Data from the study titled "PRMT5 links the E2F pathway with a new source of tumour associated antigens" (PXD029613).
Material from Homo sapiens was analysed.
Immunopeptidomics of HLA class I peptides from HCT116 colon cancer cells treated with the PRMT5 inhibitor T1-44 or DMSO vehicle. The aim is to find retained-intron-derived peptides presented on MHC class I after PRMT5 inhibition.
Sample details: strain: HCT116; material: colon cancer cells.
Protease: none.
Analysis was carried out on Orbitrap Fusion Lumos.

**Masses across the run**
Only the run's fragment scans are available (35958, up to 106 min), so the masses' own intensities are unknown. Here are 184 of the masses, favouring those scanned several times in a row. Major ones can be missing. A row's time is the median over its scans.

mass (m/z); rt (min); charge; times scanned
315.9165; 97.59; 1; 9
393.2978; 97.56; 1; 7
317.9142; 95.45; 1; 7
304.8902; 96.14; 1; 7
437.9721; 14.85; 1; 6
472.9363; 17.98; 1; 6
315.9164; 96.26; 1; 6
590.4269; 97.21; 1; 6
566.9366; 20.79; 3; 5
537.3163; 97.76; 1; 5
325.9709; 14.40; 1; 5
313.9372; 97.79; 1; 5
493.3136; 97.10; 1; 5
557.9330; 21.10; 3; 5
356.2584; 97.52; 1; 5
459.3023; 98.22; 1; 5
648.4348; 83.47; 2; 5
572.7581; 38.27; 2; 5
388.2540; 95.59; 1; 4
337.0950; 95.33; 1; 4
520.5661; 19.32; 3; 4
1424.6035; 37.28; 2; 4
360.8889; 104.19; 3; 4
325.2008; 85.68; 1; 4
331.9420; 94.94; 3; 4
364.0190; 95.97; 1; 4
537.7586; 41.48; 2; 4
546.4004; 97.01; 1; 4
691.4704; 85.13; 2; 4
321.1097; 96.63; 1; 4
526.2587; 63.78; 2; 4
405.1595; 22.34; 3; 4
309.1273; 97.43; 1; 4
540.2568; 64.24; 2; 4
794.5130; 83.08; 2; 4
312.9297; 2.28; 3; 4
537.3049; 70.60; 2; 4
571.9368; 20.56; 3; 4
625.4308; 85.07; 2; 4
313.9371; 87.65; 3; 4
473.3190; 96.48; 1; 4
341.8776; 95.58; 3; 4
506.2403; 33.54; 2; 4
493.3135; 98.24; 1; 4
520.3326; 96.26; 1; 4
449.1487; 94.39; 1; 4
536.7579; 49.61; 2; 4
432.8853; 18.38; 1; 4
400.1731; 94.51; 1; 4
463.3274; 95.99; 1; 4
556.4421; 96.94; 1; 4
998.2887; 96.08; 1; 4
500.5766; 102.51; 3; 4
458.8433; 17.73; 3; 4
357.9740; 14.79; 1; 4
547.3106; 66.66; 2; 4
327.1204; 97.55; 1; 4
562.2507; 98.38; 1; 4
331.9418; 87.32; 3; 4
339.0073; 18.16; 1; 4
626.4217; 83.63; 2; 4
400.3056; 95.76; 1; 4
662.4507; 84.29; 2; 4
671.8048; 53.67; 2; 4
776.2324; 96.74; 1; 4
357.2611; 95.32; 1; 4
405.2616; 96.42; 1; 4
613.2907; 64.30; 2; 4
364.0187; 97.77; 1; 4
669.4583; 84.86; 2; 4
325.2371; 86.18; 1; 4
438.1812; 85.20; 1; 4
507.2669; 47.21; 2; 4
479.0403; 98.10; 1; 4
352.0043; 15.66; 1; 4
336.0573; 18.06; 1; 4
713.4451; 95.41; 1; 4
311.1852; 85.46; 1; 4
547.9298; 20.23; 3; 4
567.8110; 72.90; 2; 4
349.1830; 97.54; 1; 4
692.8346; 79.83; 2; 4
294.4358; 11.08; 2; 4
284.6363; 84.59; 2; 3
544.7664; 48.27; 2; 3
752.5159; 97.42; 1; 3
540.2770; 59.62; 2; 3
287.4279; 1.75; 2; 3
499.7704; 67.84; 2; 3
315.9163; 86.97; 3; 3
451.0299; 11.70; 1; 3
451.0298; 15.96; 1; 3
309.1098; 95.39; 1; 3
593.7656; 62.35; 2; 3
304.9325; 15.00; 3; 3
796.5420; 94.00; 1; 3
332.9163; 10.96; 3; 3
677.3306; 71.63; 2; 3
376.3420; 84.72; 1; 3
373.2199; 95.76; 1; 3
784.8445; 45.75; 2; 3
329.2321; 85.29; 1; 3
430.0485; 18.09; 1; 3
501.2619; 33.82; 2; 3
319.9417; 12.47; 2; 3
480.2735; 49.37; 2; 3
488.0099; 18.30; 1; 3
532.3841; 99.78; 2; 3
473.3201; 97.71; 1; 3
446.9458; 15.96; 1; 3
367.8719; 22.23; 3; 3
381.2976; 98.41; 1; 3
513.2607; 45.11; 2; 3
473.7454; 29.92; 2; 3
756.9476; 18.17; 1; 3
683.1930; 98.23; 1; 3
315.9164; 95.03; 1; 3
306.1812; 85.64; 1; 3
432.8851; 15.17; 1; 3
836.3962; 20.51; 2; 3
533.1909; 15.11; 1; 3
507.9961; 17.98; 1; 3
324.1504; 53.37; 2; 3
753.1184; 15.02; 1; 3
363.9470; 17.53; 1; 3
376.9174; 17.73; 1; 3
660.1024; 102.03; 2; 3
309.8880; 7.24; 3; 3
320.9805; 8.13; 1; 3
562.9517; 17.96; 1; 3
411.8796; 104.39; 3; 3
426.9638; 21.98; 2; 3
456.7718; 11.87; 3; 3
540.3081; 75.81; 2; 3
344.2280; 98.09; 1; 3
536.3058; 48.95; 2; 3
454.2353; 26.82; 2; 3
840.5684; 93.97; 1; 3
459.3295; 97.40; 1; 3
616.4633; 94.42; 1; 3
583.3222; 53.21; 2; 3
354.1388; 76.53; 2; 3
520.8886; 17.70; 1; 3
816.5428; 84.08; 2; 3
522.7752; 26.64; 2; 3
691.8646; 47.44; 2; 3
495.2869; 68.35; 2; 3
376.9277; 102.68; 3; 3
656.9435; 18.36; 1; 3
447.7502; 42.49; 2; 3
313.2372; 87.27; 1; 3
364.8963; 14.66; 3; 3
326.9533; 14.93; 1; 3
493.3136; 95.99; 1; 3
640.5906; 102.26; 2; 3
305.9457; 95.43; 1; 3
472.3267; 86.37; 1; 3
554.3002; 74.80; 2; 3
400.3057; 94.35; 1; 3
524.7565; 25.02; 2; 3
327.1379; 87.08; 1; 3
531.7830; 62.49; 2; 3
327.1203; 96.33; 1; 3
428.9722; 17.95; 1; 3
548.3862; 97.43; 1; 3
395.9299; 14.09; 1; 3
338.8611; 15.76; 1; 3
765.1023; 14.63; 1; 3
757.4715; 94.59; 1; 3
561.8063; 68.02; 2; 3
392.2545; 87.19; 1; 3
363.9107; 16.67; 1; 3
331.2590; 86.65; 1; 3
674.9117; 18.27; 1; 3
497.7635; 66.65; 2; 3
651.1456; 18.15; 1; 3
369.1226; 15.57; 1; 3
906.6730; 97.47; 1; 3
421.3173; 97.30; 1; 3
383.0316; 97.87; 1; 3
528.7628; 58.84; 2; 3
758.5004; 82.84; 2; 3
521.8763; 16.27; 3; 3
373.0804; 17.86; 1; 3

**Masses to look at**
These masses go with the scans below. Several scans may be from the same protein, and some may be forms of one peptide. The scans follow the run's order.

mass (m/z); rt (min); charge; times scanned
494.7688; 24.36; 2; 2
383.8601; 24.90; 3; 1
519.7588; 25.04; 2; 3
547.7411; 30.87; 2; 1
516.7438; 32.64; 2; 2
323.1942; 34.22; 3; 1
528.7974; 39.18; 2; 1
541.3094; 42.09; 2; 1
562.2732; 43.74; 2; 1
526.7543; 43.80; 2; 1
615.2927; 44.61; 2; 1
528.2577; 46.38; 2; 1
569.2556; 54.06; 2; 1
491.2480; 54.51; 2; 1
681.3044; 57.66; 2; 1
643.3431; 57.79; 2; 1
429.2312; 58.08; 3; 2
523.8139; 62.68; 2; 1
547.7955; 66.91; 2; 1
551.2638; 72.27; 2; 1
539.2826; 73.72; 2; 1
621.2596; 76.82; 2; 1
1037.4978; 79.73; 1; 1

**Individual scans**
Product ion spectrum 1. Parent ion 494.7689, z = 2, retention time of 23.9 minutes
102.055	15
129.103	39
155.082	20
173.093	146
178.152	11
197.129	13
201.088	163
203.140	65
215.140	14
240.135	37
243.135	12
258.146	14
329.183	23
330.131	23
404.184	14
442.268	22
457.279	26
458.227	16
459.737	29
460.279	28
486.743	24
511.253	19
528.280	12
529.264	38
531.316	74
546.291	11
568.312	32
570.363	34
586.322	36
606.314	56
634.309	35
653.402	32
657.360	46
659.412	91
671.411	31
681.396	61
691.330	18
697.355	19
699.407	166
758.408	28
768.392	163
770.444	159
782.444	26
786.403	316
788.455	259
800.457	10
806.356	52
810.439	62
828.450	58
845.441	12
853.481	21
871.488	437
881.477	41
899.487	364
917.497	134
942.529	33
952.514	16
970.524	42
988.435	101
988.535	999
Sequences that fit:
1. AEEKAKEIA (confidence 99%)
From: MORF4 family-associated protein 1-like 1 (MRFAP1L1, Q96HT8) (or a close relative)
Annotation: E immonium (102.055), a2+ (173.093), b2+ (201.088), y2+ (203.140), internal-EI-CO (215.140), internal-EK-H2O (240.135), internal-EI (243.135), internal-EK (258.146), b6++ (329.183), b3+ (330.131), y4-H2O+ (442.268), internal-EKAK (457.279), b4+ (458.227), y4+ (460.279), b5-H2O+ (511.253), b5+ (529.264), y5+ (531.316), b6+ (657.360), y6+ (659.412), a7+ (758.408), b7-H2O+ (768.392), y7-H2O+ (770.444), b7+ (786.403), y7+ (788.455), a8+ (871.488), b8-H2O+ (881.477), b8+ (899.487), y8+ (917.497), parent+ (988.535)

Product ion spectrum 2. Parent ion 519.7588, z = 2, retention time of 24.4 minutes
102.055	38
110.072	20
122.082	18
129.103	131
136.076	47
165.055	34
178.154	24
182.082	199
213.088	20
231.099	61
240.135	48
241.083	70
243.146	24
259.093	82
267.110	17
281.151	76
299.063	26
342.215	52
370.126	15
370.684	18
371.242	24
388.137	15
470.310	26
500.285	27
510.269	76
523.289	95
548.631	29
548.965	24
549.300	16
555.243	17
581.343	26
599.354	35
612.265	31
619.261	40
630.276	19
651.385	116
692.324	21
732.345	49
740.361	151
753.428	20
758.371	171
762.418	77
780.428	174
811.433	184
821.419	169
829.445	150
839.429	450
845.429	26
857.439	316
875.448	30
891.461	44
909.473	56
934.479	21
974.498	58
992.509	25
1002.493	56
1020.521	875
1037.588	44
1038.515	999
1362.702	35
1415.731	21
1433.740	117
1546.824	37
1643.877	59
Sequences that fit:
1. EEEKGGKVY (confidence 99%)
From: 2-methoxy-6-polyprenyl-1,4-benzoquinol methylase, mitochondrial (COQ5, Q5HYK3)
Annotation: a1+ (102.055), Y immonium (136.076), y1+ (182.082), a2+ (231.099), b2-H2O+ (241.083), internal-KGG (243.146), b2+ (259.093), y2+ (281.151), internal-GGKV (342.215), b3-H2O+ (370.126), b7-H2O++ (370.684), internal-KGGK (371.242), b3+ (388.137), y5+ (523.289), b5-H2O+ (555.243), b6-H2O+ (612.265), b6+ (630.276), y6+ (651.385), b7-H2O+ (740.361), b7+ (758.371), y7-H2O+ (762.418), y7+ (780.428), a8+ (829.445), b8-H2O+ (839.429), b8+ (857.439), y8-H2O+ (891.461), y8+ (909.473), parent+ (1038.515)

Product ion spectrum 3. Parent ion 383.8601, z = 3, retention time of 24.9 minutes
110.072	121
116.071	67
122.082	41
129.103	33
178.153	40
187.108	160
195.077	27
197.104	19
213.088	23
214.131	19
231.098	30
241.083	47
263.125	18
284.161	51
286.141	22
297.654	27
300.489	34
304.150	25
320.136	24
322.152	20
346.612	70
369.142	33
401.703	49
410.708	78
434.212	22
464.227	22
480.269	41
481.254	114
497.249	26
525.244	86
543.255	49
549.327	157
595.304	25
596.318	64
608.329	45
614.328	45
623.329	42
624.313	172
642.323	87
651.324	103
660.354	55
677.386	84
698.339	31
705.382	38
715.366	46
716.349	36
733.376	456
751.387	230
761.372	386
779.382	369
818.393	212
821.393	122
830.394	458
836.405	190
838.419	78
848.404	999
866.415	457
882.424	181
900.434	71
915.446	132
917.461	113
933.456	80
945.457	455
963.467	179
Sequences that fit:
1. EEQRVHSPPA (confidence 99%)
From: Mini-chromosome maintenance complex-binding protein (MCMBP, Q9BTE3)
Annotation: H immonium (110.072), y2+ (187.108), a2+ (231.098), b2-H2O+ (241.083), b4-H2O++ (263.125), y3+ (284.161), internal-HSP (322.152), b3-H2O+ (369.142), internal-RVHS (480.269), b4-H2O+ (525.244), b4+ (543.255), a5+ (614.328), b5-H2O+ (624.313), b5+ (642.323), a6+ (751.387), b6-H2O+ (761.372), b6+ (779.382), a7+ (838.419), b7-H2O+ (848.404), b7+ (866.415), b8-H2O+ (945.457), b8+ (963.467)

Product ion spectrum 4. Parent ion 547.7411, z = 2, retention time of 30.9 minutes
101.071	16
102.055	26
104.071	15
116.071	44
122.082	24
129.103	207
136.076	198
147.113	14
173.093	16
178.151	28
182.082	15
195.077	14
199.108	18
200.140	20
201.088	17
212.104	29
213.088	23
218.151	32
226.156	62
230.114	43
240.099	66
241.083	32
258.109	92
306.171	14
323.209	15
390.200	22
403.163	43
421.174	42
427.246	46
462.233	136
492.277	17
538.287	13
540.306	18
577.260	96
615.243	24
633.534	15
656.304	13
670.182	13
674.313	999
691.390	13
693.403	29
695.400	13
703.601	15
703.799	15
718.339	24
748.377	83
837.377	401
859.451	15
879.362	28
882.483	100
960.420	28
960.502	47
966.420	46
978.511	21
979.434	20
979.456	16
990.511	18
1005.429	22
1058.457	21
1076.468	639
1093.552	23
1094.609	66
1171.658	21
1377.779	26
Sequences that fit:
1. QEYPDDRTA (confidence 99%)
From: Disabled homolog 2-interacting protein (DAB2IP, Q5VWQ8)
Annotation: a1+ (101.071), E immonium (102.055), Y immonium (136.076), y2-H2O+ (173.093), internal-PD (213.088), a2+ (230.114), b2-H2O+ (240.099), b2-NH3+ (241.083), b2+ (258.109), b3-H2O+ (403.163), b3+ (421.174), y4+ (462.233), y5+ (577.260), b5-H2O+ (615.243), y6-H2O+ (656.304), y6+ (674.313), y7+ (837.377), y8+ (966.420), b8+ (1005.429)

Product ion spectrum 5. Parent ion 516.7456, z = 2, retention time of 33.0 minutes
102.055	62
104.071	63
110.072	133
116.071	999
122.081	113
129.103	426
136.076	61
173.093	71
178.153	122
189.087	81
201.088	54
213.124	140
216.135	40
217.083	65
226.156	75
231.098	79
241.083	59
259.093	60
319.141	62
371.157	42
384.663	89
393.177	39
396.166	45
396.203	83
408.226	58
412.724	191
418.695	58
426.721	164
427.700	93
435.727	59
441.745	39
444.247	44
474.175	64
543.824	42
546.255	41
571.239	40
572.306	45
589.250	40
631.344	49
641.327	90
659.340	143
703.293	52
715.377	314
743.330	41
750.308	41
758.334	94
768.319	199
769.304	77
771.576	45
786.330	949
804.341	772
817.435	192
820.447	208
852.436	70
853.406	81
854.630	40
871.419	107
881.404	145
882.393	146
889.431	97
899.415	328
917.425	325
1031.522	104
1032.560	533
Sequences that fit:
1. EESKDNTIP (confidence 99%)
From: Centrosomal protein 20 (CEP20, Q96NB1)
Annotation: a1+ (102.055), y1+ (116.071), internal-ES-CO (189.087), internal-SK (216.135), internal-ES (217.083), a2+ (231.098), b2-H2O+ (241.083), b2+ (259.093), y4+ (444.247), b5-H2O+ (571.239), b5+ (589.250), b6+ (703.293), b7-H2O+ (786.330), b7+ (804.341), a8+ (889.431), b8-H2O+ (899.415), b8+ (917.425)

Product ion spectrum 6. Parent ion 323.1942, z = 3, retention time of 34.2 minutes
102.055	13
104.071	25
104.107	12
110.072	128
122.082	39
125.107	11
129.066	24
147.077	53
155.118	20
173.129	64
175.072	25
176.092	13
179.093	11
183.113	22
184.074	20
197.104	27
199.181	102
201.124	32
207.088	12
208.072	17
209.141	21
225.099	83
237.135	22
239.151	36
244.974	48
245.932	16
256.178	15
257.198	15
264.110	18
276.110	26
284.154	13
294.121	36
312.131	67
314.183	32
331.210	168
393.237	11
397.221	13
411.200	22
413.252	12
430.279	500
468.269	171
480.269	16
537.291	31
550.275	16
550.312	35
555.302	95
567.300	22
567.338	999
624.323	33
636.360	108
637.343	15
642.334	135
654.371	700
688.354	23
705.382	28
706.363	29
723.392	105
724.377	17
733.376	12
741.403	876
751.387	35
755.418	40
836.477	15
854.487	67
Sequences that fit:
1. LLSSHVRGV (confidence 99%)
From: Multifunctional methyltransferase subunit TRM112-like protein (TRMT112, Q9UI30)
Annotation: H immonium (110.072), internal-SS-CO (147.077), internal-LS-CO (173.129), internal-SS (175.072), internal-LS-H2O (183.113), internal-SH-CO (197.104), a2+ (199.181), internal-LS (201.124), internal-SH-H2O (207.088), internal-HV-CO (209.141), internal-SH (225.099), internal-HV (237.135), internal-VR (256.178), internal-SSH-H2O (294.121), internal-SSH (312.131), y3-NH3+ (314.183), y3+ (331.210), internal-HVR (393.237), internal-SSHV (411.200), y4-NH3+ (413.252), y4+ (430.279), internal-SHVR (480.269), y5-NH3+ (550.312), y5+ (567.338), y6-H2O+ (636.360), y6-NH3+ (637.343), y6+ (654.371), y7-H2O+ (723.392), y7-NH3+ (724.377), y7+ (741.403), y8-H2O+ (836.477), y8+ (854.487)

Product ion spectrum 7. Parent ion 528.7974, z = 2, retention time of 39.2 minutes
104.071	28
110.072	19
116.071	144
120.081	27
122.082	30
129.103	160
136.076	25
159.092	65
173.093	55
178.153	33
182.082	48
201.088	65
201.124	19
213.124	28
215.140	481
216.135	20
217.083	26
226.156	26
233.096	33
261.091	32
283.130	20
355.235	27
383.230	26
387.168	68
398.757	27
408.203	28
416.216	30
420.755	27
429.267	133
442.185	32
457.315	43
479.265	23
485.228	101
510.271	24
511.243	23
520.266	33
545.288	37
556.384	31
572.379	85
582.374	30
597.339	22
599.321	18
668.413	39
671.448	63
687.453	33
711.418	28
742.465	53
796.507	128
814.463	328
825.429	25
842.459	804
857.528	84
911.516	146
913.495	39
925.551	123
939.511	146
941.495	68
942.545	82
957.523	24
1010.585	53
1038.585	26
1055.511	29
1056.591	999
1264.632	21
Sequences that fit:
1. MEKRPSLPV (confidence 99%)
From: Uncharacterized protein KIAA0040 (KIAA0040, Q15053)
Annotation: y2+ (215.140), a2+ (233.096), b2+ (261.091), y7++ (398.757), b4+ (545.288), y6+ (668.413), y7+ (796.507), a7+ (814.463), b7-NH3+ (825.429), b7+ (842.459), a8+ (911.516), y8+ (925.551), b8+ (939.511), parent+ (1056.591)

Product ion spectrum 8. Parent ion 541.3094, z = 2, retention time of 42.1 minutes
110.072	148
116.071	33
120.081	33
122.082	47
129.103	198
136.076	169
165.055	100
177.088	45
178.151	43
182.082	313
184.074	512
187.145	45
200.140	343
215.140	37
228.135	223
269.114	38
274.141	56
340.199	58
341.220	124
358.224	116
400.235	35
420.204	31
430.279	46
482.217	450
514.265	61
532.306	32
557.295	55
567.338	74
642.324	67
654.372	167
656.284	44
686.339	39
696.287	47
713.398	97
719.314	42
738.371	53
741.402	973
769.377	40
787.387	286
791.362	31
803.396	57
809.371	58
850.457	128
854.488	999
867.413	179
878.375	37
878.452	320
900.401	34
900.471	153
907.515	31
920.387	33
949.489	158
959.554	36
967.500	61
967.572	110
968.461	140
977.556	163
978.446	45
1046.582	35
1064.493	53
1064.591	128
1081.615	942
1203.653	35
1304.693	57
Against scan 6, this peptide measures about 114.04 Da heavier. Shared peaks include scan 6's y4+, y5+, y6+, y7+ and y8+.
Sequences that fit:
1. NLLSSHVRGV (confidence 99%)
From: Multifunctional methyltransferase subunit TRM112-like protein (TRMT112, Q9UI30)
Annotation: H immonium (110.072), a2+ (200.140), b2+ (228.135), b3+ (341.220), y4+ (430.279), parent-H2O++ (532.306), y5+ (567.338), y6+ (654.372), y7+ (741.402), y8+ (854.488), b8+ (907.515), y9+ (967.572), parent+ (1081.615)

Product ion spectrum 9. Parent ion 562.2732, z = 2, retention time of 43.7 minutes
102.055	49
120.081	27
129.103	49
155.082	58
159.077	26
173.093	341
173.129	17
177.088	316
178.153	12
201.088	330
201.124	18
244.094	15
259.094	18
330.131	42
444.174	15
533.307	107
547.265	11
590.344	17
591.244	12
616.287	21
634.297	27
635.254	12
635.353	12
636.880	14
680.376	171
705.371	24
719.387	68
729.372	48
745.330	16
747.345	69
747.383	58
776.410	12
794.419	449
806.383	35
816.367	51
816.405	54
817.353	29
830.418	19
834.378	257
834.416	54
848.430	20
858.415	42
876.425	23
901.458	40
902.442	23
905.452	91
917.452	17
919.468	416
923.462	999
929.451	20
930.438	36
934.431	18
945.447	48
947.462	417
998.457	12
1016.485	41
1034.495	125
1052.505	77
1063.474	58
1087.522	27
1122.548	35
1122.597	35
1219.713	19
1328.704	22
Sequences that fit:
1. AEENFRSISA (confidence 99%)
From: Tetratricopeptide repeat protein 39A (TTC39A, Q5SRH9)
Annotation: E immonium (102.055), F immonium (120.081), y2-H2O+ (159.077), a2+ (173.093), internal-SI-CO (173.129), y2+ (177.088), b2+ (201.088), internal-SI (201.124), internal-EN (244.094), internal-EE (259.094), b3+ (330.131), b4+ (444.174), y5+ (533.307), internal-ENFR (547.265), b5+ (591.244), y6+ (680.376), b6+ (747.345), y7-H2O+ (776.410), y7+ (794.419), a7+ (806.383), b7-H2O+ (816.367), b7-NH3+ (817.353), b7+ (834.378), y8-H2O+ (905.452), a8+ (919.468), y8+ (923.462), b8-H2O+ (929.451), b8-NH3+ (930.438), b8+ (947.462), b9-H2O+ (1016.485), b9+ (1034.495), y9+ (1052.505)

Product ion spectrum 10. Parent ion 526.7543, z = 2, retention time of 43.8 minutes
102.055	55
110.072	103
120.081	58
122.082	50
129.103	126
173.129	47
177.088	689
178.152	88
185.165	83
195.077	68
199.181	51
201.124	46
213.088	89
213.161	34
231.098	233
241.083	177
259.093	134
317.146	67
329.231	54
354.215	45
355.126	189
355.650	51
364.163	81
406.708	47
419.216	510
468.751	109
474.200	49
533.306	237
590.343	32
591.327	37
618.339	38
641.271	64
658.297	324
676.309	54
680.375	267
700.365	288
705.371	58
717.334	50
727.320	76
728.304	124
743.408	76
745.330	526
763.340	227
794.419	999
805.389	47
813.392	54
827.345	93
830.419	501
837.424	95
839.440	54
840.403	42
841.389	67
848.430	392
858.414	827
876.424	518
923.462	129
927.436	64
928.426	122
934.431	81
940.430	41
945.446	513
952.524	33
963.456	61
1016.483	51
Compared with scan 9, the neutral mass is about 71.04 Da lighter. The peaks in common include that scan's y2+, y5+, y6+, y7+ and y8+. Moved by the same mass: that scan's b3+ to 259.093 (b2+ here), b6+ to 676.309 (b5+ here), b7+ to 763.340 (b6+ here), b8+ to 876.424 (b7+ here), b9+ to 963.456 (b8+ here).
Sequences that fit:
1. EENFRSISA (confidence 99%)
From: Tetratricopeptide repeat protein 39A (TTC39A, Q5SRH9)
Annotation: a1+ (102.055), F immonium (120.081), internal-SI-CO (173.129), y2+ (177.088), internal-SI (201.124), a2+ (231.098), b2-H2O+ (241.083), b2+ (259.093), b3-H2O+ (355.126), y5+ (533.306), b5-H2O+ (658.297), b5+ (676.309), y6+ (680.375), b6-H2O+ (745.330), b6+ (763.340), y7+ (794.419), a7+ (848.430), b7-H2O+ (858.414), b7+ (876.424), y8+ (923.462), b8-H2O+ (945.446), b8+ (963.456)

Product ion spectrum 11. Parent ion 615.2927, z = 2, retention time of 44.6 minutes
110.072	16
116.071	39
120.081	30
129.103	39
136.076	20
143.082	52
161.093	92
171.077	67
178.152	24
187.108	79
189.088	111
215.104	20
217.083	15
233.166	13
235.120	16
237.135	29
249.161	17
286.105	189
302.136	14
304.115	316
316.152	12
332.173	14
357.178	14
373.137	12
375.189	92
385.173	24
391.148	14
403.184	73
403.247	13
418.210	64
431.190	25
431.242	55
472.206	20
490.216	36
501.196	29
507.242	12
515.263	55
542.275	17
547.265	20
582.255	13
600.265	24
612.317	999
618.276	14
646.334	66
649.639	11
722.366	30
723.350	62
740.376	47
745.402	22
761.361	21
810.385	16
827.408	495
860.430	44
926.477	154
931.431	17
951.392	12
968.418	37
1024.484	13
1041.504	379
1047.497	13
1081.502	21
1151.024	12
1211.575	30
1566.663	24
Sequences that fit:
1. STDVSQPPHVY (confidence 99%)
From: Importin-11 (IPO11, Q9UI26)
Annotation: H immonium (110.072), Y immonium (136.076), a2+ (161.093), b2-H2O+ (171.077), internal-VS (187.108), b2+ (189.088), internal-DV (215.104), internal-TD (217.083), internal-PH (235.120), internal-HV (237.135), b3-H2O+ (286.105), internal-DVS (302.136), b3+ (304.115), internal-TDV (316.152), internal-PPH (332.173), a4+ (375.189), b4-H2O+ (385.173), b4+ (403.184), y3+ (418.210), internal-PPHV (431.242), b5-H2O+ (472.206), b5+ (490.216), y4+ (515.263), b6-H2O+ (600.265), y5+ (612.317), b6+ (618.276), y6-NH3+ (723.350), y6+ (740.376), y7-NH3+ (810.385), y7+ (827.408), y8+ (926.477), b9-H2O+ (931.431), y9-NH3+ (1024.484), y9+ (1041.504)

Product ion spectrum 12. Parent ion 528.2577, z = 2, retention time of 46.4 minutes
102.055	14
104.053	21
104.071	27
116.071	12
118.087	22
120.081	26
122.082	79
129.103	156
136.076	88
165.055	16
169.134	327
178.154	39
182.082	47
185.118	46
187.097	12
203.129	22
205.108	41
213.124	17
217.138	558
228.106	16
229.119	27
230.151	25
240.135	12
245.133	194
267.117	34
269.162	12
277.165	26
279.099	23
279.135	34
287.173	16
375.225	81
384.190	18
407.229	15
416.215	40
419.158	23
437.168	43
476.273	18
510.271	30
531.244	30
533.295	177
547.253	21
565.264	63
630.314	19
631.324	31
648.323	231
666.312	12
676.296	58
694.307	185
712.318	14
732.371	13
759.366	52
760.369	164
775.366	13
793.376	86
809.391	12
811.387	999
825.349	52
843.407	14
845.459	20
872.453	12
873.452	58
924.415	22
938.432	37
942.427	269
Sequences that fit:
1. LMYDGTKEV (confidence 99%)
From: Interferon regulatory factor 6 (IRF6, O14896)
Annotation: E immonium (102.055), M immonium (104.053), y1+ (118.087), Y immonium (136.076), a2+ (217.138), y2-H2O+ (229.119), internal-TK (230.151), b2+ (245.133), internal-GTK-H2O (269.162), internal-YD (279.099), internal-GTK (287.173), y3+ (375.225), internal-GTKE (416.215), internal-YDGT (437.168), y4+ (476.273), y5+ (533.295), y6-H2O+ (630.314), y6+ (648.323), y7-H2O+ (793.376), b7+ (809.391), y7+ (811.387), y8-H2O+ (924.415), b8+ (938.432), y8+ (942.427)

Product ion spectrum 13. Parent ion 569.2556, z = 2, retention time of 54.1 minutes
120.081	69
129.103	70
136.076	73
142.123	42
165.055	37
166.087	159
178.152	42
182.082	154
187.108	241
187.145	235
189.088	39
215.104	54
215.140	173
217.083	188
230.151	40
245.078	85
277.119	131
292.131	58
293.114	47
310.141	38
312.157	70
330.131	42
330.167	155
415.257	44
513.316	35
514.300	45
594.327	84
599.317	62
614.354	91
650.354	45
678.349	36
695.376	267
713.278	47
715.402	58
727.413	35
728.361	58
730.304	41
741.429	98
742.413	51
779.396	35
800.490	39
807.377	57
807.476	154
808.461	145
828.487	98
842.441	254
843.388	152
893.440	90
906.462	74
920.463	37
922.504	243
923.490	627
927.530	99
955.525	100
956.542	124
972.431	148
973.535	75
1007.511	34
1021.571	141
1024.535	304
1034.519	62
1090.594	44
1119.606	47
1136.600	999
Sequences that fit:
1. DENENKIEF (confidence 99%)
From: BTB/POZ domain-containing protein KCTD3 (KCTD3, Q9Y597)
Annotation: F immonium (120.081), y1+ (166.087), a2+ (217.083), b2+ (245.078), y2-H2O+ (277.119), y5+ (650.354), b6-NH3+ (713.278), b6+ (730.304), y6+ (779.396), b7+ (843.388), y7+ (893.440), b8+ (972.431)
Probably mixed in: LTDITKGVQY [z=2] - y1+ (182.082), b2+ (215.140), y2+ (310.141), b3+ (330.167), y5+ (594.327), y6+ (695.376), y7+ (808.461), b8+ (828.487), y8+ (923.490), b9+ (956.542), y9+ (1024.535)

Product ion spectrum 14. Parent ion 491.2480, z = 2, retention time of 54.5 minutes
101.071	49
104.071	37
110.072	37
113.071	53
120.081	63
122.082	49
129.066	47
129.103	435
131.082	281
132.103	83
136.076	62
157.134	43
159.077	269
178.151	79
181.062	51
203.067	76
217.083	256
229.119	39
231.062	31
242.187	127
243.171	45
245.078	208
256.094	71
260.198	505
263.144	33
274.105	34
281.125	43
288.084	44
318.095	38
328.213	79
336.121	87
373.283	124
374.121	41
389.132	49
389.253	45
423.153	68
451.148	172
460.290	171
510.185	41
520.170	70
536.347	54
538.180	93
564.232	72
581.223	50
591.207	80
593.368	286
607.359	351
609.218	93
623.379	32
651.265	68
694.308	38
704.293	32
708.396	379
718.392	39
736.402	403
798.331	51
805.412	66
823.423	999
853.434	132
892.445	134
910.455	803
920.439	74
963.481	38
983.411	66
Sequences that fit:
1. ASDDGYIKI (confidence 99%)
From: Superkiller complex protein 8 (SKIC8, Q9GZS3)
Annotation: a2+ (131.082), y1+ (132.103), Y immonium (136.076), b2+ (159.077), internal-SD (203.067), internal-DD (231.062), y2-H2O+ (242.187), y2-NH3+ (243.171), b3-H2O+ (256.094), y2+ (260.198), b3+ (274.105), internal-DDG (288.084), internal-SDD (318.095), internal-DGY (336.121), y3+ (373.283), b4+ (389.132), internal-DDGY (451.148), y4+ (536.347), a6+ (581.223), b6-H2O+ (591.207), y5+ (593.368), b6+ (609.218), b7-H2O+ (704.293), y6+ (708.396), y7-H2O+ (805.412), y7+ (823.423), y8-H2O+ (892.445), y8+ (910.455)
Probably mixed in: DEEFARTL [z=2] - b2+ (245.078), b3+ (374.121), y3+ (389.253), y4+ (460.290), y5+ (607.359), y6+ (736.402)

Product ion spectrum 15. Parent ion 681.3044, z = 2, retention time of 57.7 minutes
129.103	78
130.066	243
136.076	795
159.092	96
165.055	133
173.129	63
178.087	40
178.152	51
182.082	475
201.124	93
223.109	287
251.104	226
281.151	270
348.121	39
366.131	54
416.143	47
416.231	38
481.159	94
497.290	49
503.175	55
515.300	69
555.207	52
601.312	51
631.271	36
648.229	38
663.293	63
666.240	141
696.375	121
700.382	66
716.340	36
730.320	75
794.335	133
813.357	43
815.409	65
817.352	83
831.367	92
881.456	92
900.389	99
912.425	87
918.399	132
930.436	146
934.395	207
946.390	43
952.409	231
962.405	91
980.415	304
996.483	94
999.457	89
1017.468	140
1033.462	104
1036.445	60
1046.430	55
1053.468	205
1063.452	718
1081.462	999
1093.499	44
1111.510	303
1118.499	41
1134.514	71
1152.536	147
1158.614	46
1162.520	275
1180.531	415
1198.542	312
Sequences that fit:
1. YSDDGQKWTVY (confidence 99%)
From: Discoidin, CUB and LCCL domain-containing protein 2 (DCBLD2, Q96PD2)
Annotation: Y immonium (136.076), W immonium (159.092), internal-TV-CO (173.129), y1+ (182.082), internal-TV (201.124), a2+ (223.109), b2+ (251.104), y2+ (281.151), b3-H2O+ (348.121), b3+ (366.131), internal-DDGQ (416.143), internal-KWT (416.231), b4+ (481.159), internal-KWTV (515.300), b6-H2O+ (648.229), b6+ (666.240), y5+ (696.375), b7+ (794.335), y7+ (881.456), b8-H2O+ (962.405), b8+ (980.415), y8+ (996.483), a9+ (1053.468), b9-H2O+ (1063.452), b9+ (1081.462), y9-H2O+ (1093.499), y9+ (1111.510), a10+ (1152.536), b10-H2O+ (1162.520), b10+ (1180.531), y10+ (1198.542)

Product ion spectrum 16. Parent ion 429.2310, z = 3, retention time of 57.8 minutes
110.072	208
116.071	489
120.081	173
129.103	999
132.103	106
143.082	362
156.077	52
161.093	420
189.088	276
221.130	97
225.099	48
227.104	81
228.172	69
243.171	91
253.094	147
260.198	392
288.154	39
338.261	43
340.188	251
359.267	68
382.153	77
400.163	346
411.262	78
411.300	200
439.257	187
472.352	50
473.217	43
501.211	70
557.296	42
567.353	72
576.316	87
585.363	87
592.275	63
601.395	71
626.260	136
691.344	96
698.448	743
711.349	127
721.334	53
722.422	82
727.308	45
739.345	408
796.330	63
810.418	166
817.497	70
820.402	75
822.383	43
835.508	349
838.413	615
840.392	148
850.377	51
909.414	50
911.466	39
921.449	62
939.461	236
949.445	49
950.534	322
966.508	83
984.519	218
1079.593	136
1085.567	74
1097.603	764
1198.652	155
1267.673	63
Sequences that fit:
1. STFDHPELVKL (confidence 99%)
From: T-complex protein 1 subunit beta (CCT2, P78371)
Annotation: H immonium (110.072), F immonium (120.081), y1+ (132.103), a2+ (161.093), b2+ (189.088), y2-NH3+ (243.171), y2+ (260.198), internal-PEL (340.188), y3+ (359.267), internal-FDH (400.163), internal-PELV (439.257), y4+ (472.352), internal-TFDH (501.211), internal-PELVK (567.353), y5+ (601.395), y6+ (698.448), b7-H2O+ (796.330), y7-H2O+ (817.497), y7+ (835.508), b8-H2O+ (909.414), y8+ (950.534), y9-H2O+ (1079.593), y9+ (1097.603), y10+ (1198.652)

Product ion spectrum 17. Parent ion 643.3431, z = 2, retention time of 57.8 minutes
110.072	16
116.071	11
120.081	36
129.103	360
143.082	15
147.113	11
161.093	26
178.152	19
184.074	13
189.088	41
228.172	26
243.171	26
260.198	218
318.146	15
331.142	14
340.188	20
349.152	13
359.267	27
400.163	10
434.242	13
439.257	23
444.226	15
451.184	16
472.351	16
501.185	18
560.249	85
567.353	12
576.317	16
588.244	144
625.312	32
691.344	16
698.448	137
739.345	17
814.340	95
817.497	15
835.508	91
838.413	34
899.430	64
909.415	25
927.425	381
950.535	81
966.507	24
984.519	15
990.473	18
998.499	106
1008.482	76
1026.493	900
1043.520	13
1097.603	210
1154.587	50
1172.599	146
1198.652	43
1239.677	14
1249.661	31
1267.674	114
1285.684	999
Same neutral mass as scan 16, at another charge and at about the same time. Shared peaks include scan 16's y2+, y3+, y4+, y6+, y7+, y8+, y9+ and y10+.
Sequences that fit:
1. STFDHPELVKL (confidence 99%)
From: T-complex protein 1 subunit beta (CCT2, P78371)
Annotation: H immonium (110.072), F immonium (120.081), a2+ (161.093), b2+ (189.088), internal-VK (228.172), y2-NH3+ (243.171), y2+ (260.198), b3-H2O+ (318.146), internal-PEL (340.188), y3+ (359.267), internal-FDH (400.163), internal-PELV (439.257), b4+ (451.184), y4+ (472.351), a5+ (560.249), internal-PELVK (567.353), b5+ (588.244), y6+ (698.448), b7+ (814.340), y7-H2O+ (817.497), y7+ (835.508), a8+ (899.430), b8-H2O+ (909.415), b8+ (927.425), y8+ (950.535), a9+ (998.499), b9-H2O+ (1008.482), b9+ (1026.493), y9+ (1097.603), b10+ (1154.587), y10+ (1198.652), parent+ (1285.684)

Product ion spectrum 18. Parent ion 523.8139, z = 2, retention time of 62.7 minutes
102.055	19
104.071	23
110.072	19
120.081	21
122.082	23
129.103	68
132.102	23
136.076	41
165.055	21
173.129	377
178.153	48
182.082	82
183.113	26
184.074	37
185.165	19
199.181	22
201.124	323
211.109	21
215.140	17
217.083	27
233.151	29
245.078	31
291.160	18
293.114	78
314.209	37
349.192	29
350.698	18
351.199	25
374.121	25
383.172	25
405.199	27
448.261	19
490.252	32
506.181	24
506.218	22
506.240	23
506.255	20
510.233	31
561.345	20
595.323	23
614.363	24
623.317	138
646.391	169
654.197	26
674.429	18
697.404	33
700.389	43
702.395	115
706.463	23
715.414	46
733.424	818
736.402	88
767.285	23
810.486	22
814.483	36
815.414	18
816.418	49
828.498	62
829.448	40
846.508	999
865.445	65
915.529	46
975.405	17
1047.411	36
Sequences that fit:
1. SLLSGRISTL (confidence 99%)
From: BTB/POZ domain-containing protein KCTD3 (KCTD3, Q9Y597) (or a close relative)
Annotation: y1+ (132.102), a2+ (173.129), b2-H2O+ (183.113), b2+ (201.124), y2-H2O+ (215.140), y2+ (233.151), b3+ (314.209), b6+ (614.363), y6+ (646.391), y7-H2O+ (715.414), y7+ (733.424), b8+ (814.483), y8-H2O+ (828.498), y8+ (846.508), b9+ (915.529)
Probably mixed in: HTDVGLLEY [z=2] - y1+ (182.082), b5+ (510.233), b6+ (623.317), b7+ (736.402), b8+ (865.445)

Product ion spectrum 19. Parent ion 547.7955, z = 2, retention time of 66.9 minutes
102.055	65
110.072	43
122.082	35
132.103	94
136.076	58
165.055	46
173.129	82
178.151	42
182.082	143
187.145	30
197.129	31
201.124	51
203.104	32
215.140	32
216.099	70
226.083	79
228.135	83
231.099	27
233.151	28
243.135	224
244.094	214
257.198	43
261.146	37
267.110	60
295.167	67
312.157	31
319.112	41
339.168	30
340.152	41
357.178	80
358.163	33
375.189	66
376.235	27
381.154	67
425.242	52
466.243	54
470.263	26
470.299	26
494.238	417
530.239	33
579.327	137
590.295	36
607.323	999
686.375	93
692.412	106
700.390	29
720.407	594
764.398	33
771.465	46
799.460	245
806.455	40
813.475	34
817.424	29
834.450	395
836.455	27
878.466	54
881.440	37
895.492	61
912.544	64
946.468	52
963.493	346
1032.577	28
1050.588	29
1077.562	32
Sequences that fit:
1. HENLLINEL (confidence 99%)
From: Centrosomal protein 20 (CEP20, Q96NB1)
Annotation: E immonium (102.055), H immonium (110.072), y1+ (132.103), internal-EN-CO (216.099), internal-EN-H2O (226.083), internal-NL (228.135), y2-H2O+ (243.135), internal-EN (244.094), y2+ (261.146), b2+ (267.110), y3-H2O+ (357.178), y3-NH3+ (358.163), y3+ (375.189), b3+ (381.154), a4+ (466.243), y4-H2O+ (470.263), b4+ (494.238), a5+ (579.327), b5-NH3+ (590.295), b5+ (607.323), a6+ (692.412), b6+ (720.407), a7+ (806.455), b7-NH3+ (817.424), b7+ (834.450), b8-NH3+ (946.468), b8+ (963.493)

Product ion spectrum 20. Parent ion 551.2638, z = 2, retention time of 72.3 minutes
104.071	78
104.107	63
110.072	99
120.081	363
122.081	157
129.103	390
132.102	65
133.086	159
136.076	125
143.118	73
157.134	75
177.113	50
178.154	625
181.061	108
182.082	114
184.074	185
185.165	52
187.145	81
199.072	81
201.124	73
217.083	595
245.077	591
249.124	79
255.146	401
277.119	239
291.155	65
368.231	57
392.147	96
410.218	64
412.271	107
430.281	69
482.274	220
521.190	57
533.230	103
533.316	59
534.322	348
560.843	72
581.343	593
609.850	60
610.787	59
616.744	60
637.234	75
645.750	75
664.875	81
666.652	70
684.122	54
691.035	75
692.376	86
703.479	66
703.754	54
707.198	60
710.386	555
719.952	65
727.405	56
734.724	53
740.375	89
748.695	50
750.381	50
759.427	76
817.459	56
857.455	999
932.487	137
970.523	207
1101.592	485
Sequences that fit:
1. DEFEVNIHV (confidence 99%)
From: Vigilin (HDLBP, Q00341)
Annotation: H immonium (110.072), F immonium (120.081), a2+ (217.083), b2+ (245.077), internal-EF-CO (249.124), y2+ (255.146), internal-EF (277.119), y3+ (368.231), b3+ (392.147), y4+ (482.274), b4+ (521.190), y5+ (581.343), y6-H2O+ (692.376), y6+ (710.386), y7+ (857.455)

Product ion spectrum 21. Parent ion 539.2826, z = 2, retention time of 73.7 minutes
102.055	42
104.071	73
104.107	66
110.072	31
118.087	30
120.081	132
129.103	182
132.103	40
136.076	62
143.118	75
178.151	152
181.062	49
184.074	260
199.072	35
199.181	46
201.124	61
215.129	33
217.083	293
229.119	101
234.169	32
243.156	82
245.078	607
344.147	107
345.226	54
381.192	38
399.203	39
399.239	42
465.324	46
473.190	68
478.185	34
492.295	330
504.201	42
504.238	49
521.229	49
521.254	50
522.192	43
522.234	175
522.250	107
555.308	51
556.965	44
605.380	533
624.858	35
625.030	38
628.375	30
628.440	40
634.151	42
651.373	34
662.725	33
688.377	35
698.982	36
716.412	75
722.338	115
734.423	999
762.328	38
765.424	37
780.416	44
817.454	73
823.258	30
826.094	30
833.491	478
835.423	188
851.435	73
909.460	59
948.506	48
Sequences that fit:
1. DEVELFRAV (confidence 99%)
From: Tetratricopeptide repeat protein 39A (TTC39A, Q5SRH9)
Annotation: E immonium (102.055), y1+ (118.087), F immonium (120.081), internal-EV-CO (201.124), a2+ (217.083), internal-EV (229.119), b2+ (245.078), b3+ (344.147), y3+ (345.226), b4+ (473.190), y4+ (492.295), y5+ (605.380), y6-H2O+ (716.412), y6+ (734.423), y7+ (833.491)

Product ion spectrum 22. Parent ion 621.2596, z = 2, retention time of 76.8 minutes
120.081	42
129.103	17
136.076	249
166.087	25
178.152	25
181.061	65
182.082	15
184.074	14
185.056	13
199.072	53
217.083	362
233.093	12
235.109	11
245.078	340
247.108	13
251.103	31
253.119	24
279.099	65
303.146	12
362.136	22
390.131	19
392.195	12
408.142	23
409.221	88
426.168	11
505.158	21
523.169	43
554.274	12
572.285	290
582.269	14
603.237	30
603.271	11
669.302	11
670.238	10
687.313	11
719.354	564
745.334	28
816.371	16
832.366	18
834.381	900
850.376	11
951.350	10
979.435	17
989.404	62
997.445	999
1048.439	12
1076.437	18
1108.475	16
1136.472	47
Sequences that fit:
1. DEYDFYRSF (confidence 99%)
From: Exosome complex component 10 (EXOSC10, Q01780)
Annotation: F immonium (120.081), Y immonium (136.076), y1+ (166.087), a2+ (217.083), y2-H2O+ (235.109), b2+ (245.078), internal-YD-CO (251.103), y2+ (253.119), internal-YD (279.099), b3-H2O+ (390.131), y3-NH3+ (392.195), b3+ (408.142), y3+ (409.221), internal-YDF (426.168), b4-H2O+ (505.158), b4+ (523.169), y4-H2O+ (554.274), y4+ (572.285), internal-DFYR (582.269), b5+ (670.238), y5+ (719.354), y6-H2O+ (816.371), y6+ (834.381), y7-H2O+ (979.435), b7+ (989.404), y7+ (997.445), a8+ (1048.439), b8+ (1076.437), y8-H2O+ (1108.475)

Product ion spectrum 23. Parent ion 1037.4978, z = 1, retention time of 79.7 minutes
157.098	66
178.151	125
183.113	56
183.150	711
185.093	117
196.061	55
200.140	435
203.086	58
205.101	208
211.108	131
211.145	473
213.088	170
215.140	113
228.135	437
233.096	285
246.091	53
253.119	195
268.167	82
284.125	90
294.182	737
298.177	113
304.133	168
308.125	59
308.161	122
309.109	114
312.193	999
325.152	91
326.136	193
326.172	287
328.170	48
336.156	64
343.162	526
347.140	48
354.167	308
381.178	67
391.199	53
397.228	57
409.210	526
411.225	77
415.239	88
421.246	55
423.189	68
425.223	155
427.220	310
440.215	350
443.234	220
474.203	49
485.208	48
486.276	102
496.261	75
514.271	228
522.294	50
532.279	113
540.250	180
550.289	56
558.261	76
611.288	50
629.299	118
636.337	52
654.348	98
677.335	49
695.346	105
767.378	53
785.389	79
Sequences that fit:
1. NIDPITMAY (confidence 99%)
From: ERBB receptor feedback inhibitor 1 (ERRFI1, Q9UJM3)
Annotation: a2+ (200.140), b2+ (228.135), y2+ (253.119), internal-PIT-H2O (294.182), internal-TMA (304.133), internal-PIT (312.193), internal-IDP (326.172), b3+ (343.162), b4-NH3+ (423.189), internal-DPIT (427.220), b4+ (440.215), internal-PITM (443.234), y4+ (485.208), internal-PITMA (514.271), b6-H2O+ (636.337), b6+ (654.348), y6-H2O+ (677.335), y6+ (695.346), b7-H2O+ (767.378), b7+ (785.389)

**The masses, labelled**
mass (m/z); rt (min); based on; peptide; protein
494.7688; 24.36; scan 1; AEEKAKEIA; MRFAP1L1 (or a close relative)
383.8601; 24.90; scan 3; EEQRVHSPPA; MCMBP
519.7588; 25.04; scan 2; EEEKGGKVY; COQ5
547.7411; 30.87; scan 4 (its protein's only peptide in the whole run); QEYPDDRTA; DAB2IP (rests on one peptide)
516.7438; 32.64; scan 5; EESKDNTIP; CEP20
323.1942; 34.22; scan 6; LLSSHVRGV; TRMT112
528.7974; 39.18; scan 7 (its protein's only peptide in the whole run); MEKRPSLPV; KIAA0040 (rests on one peptide)
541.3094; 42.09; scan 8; NLLSSHVRGV; TRMT112
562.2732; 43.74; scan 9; AEENFRSISA; TTC39A
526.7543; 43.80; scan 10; EENFRSISA; TTC39A
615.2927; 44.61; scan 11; STDVSQPPHVY; IPO11
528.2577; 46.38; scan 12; LMYDGTKEV; IRF6
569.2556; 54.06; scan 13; DENENKIEF; KCTD3
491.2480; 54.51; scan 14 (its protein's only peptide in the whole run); ASDDGYIKI; SKIC8 (rests on one peptide)
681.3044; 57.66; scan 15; YSDDGQKWTVY; DCBLD2
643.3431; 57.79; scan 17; STFDHPELVKL; CCT2
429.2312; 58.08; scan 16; STFDHPELVKL; CCT2
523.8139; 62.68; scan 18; SLLSGRISTL; KCTD3 (or a close relative)
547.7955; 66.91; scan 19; HENLLINEL; CEP20
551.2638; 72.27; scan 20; DEFEVNIHV; HDLBP
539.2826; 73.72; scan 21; DEVELFRAV; TTC39A
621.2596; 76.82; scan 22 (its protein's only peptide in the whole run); DEYDFYRSF; EXOSC10 (rests on one peptide)
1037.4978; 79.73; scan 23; NIDPITMAY; ERRFI1

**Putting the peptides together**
- Scans 5 and 19: 2 peptides of Centrosomal protein 20 (CEP20, Q96NB1). These scans cover residues 48-56 and 97-105 of its 174 residues.
- Scans 6 and 8: 2 peptides of Multifunctional methyltransferase subunit TRM112-like protein (TRMT112, Q9UI30). These scans cover residues 7-16 of its 125 residues.
- Scans 9, 10 and 21: 3 peptides of Tetratricopeptide repeat protein 39A (TTC39A, Q5SRH9). These scans cover residues 412-420 and 524-533 of its 613 residues.
- Scans 13 and 18: 2 peptides of BTB/POZ domain-containing protein KCTD3 (KCTD3, Q9Y597). These scans cover residues 46-55 and 745-753 of its 815 residues. 1 of the peptides could also come from a close relative.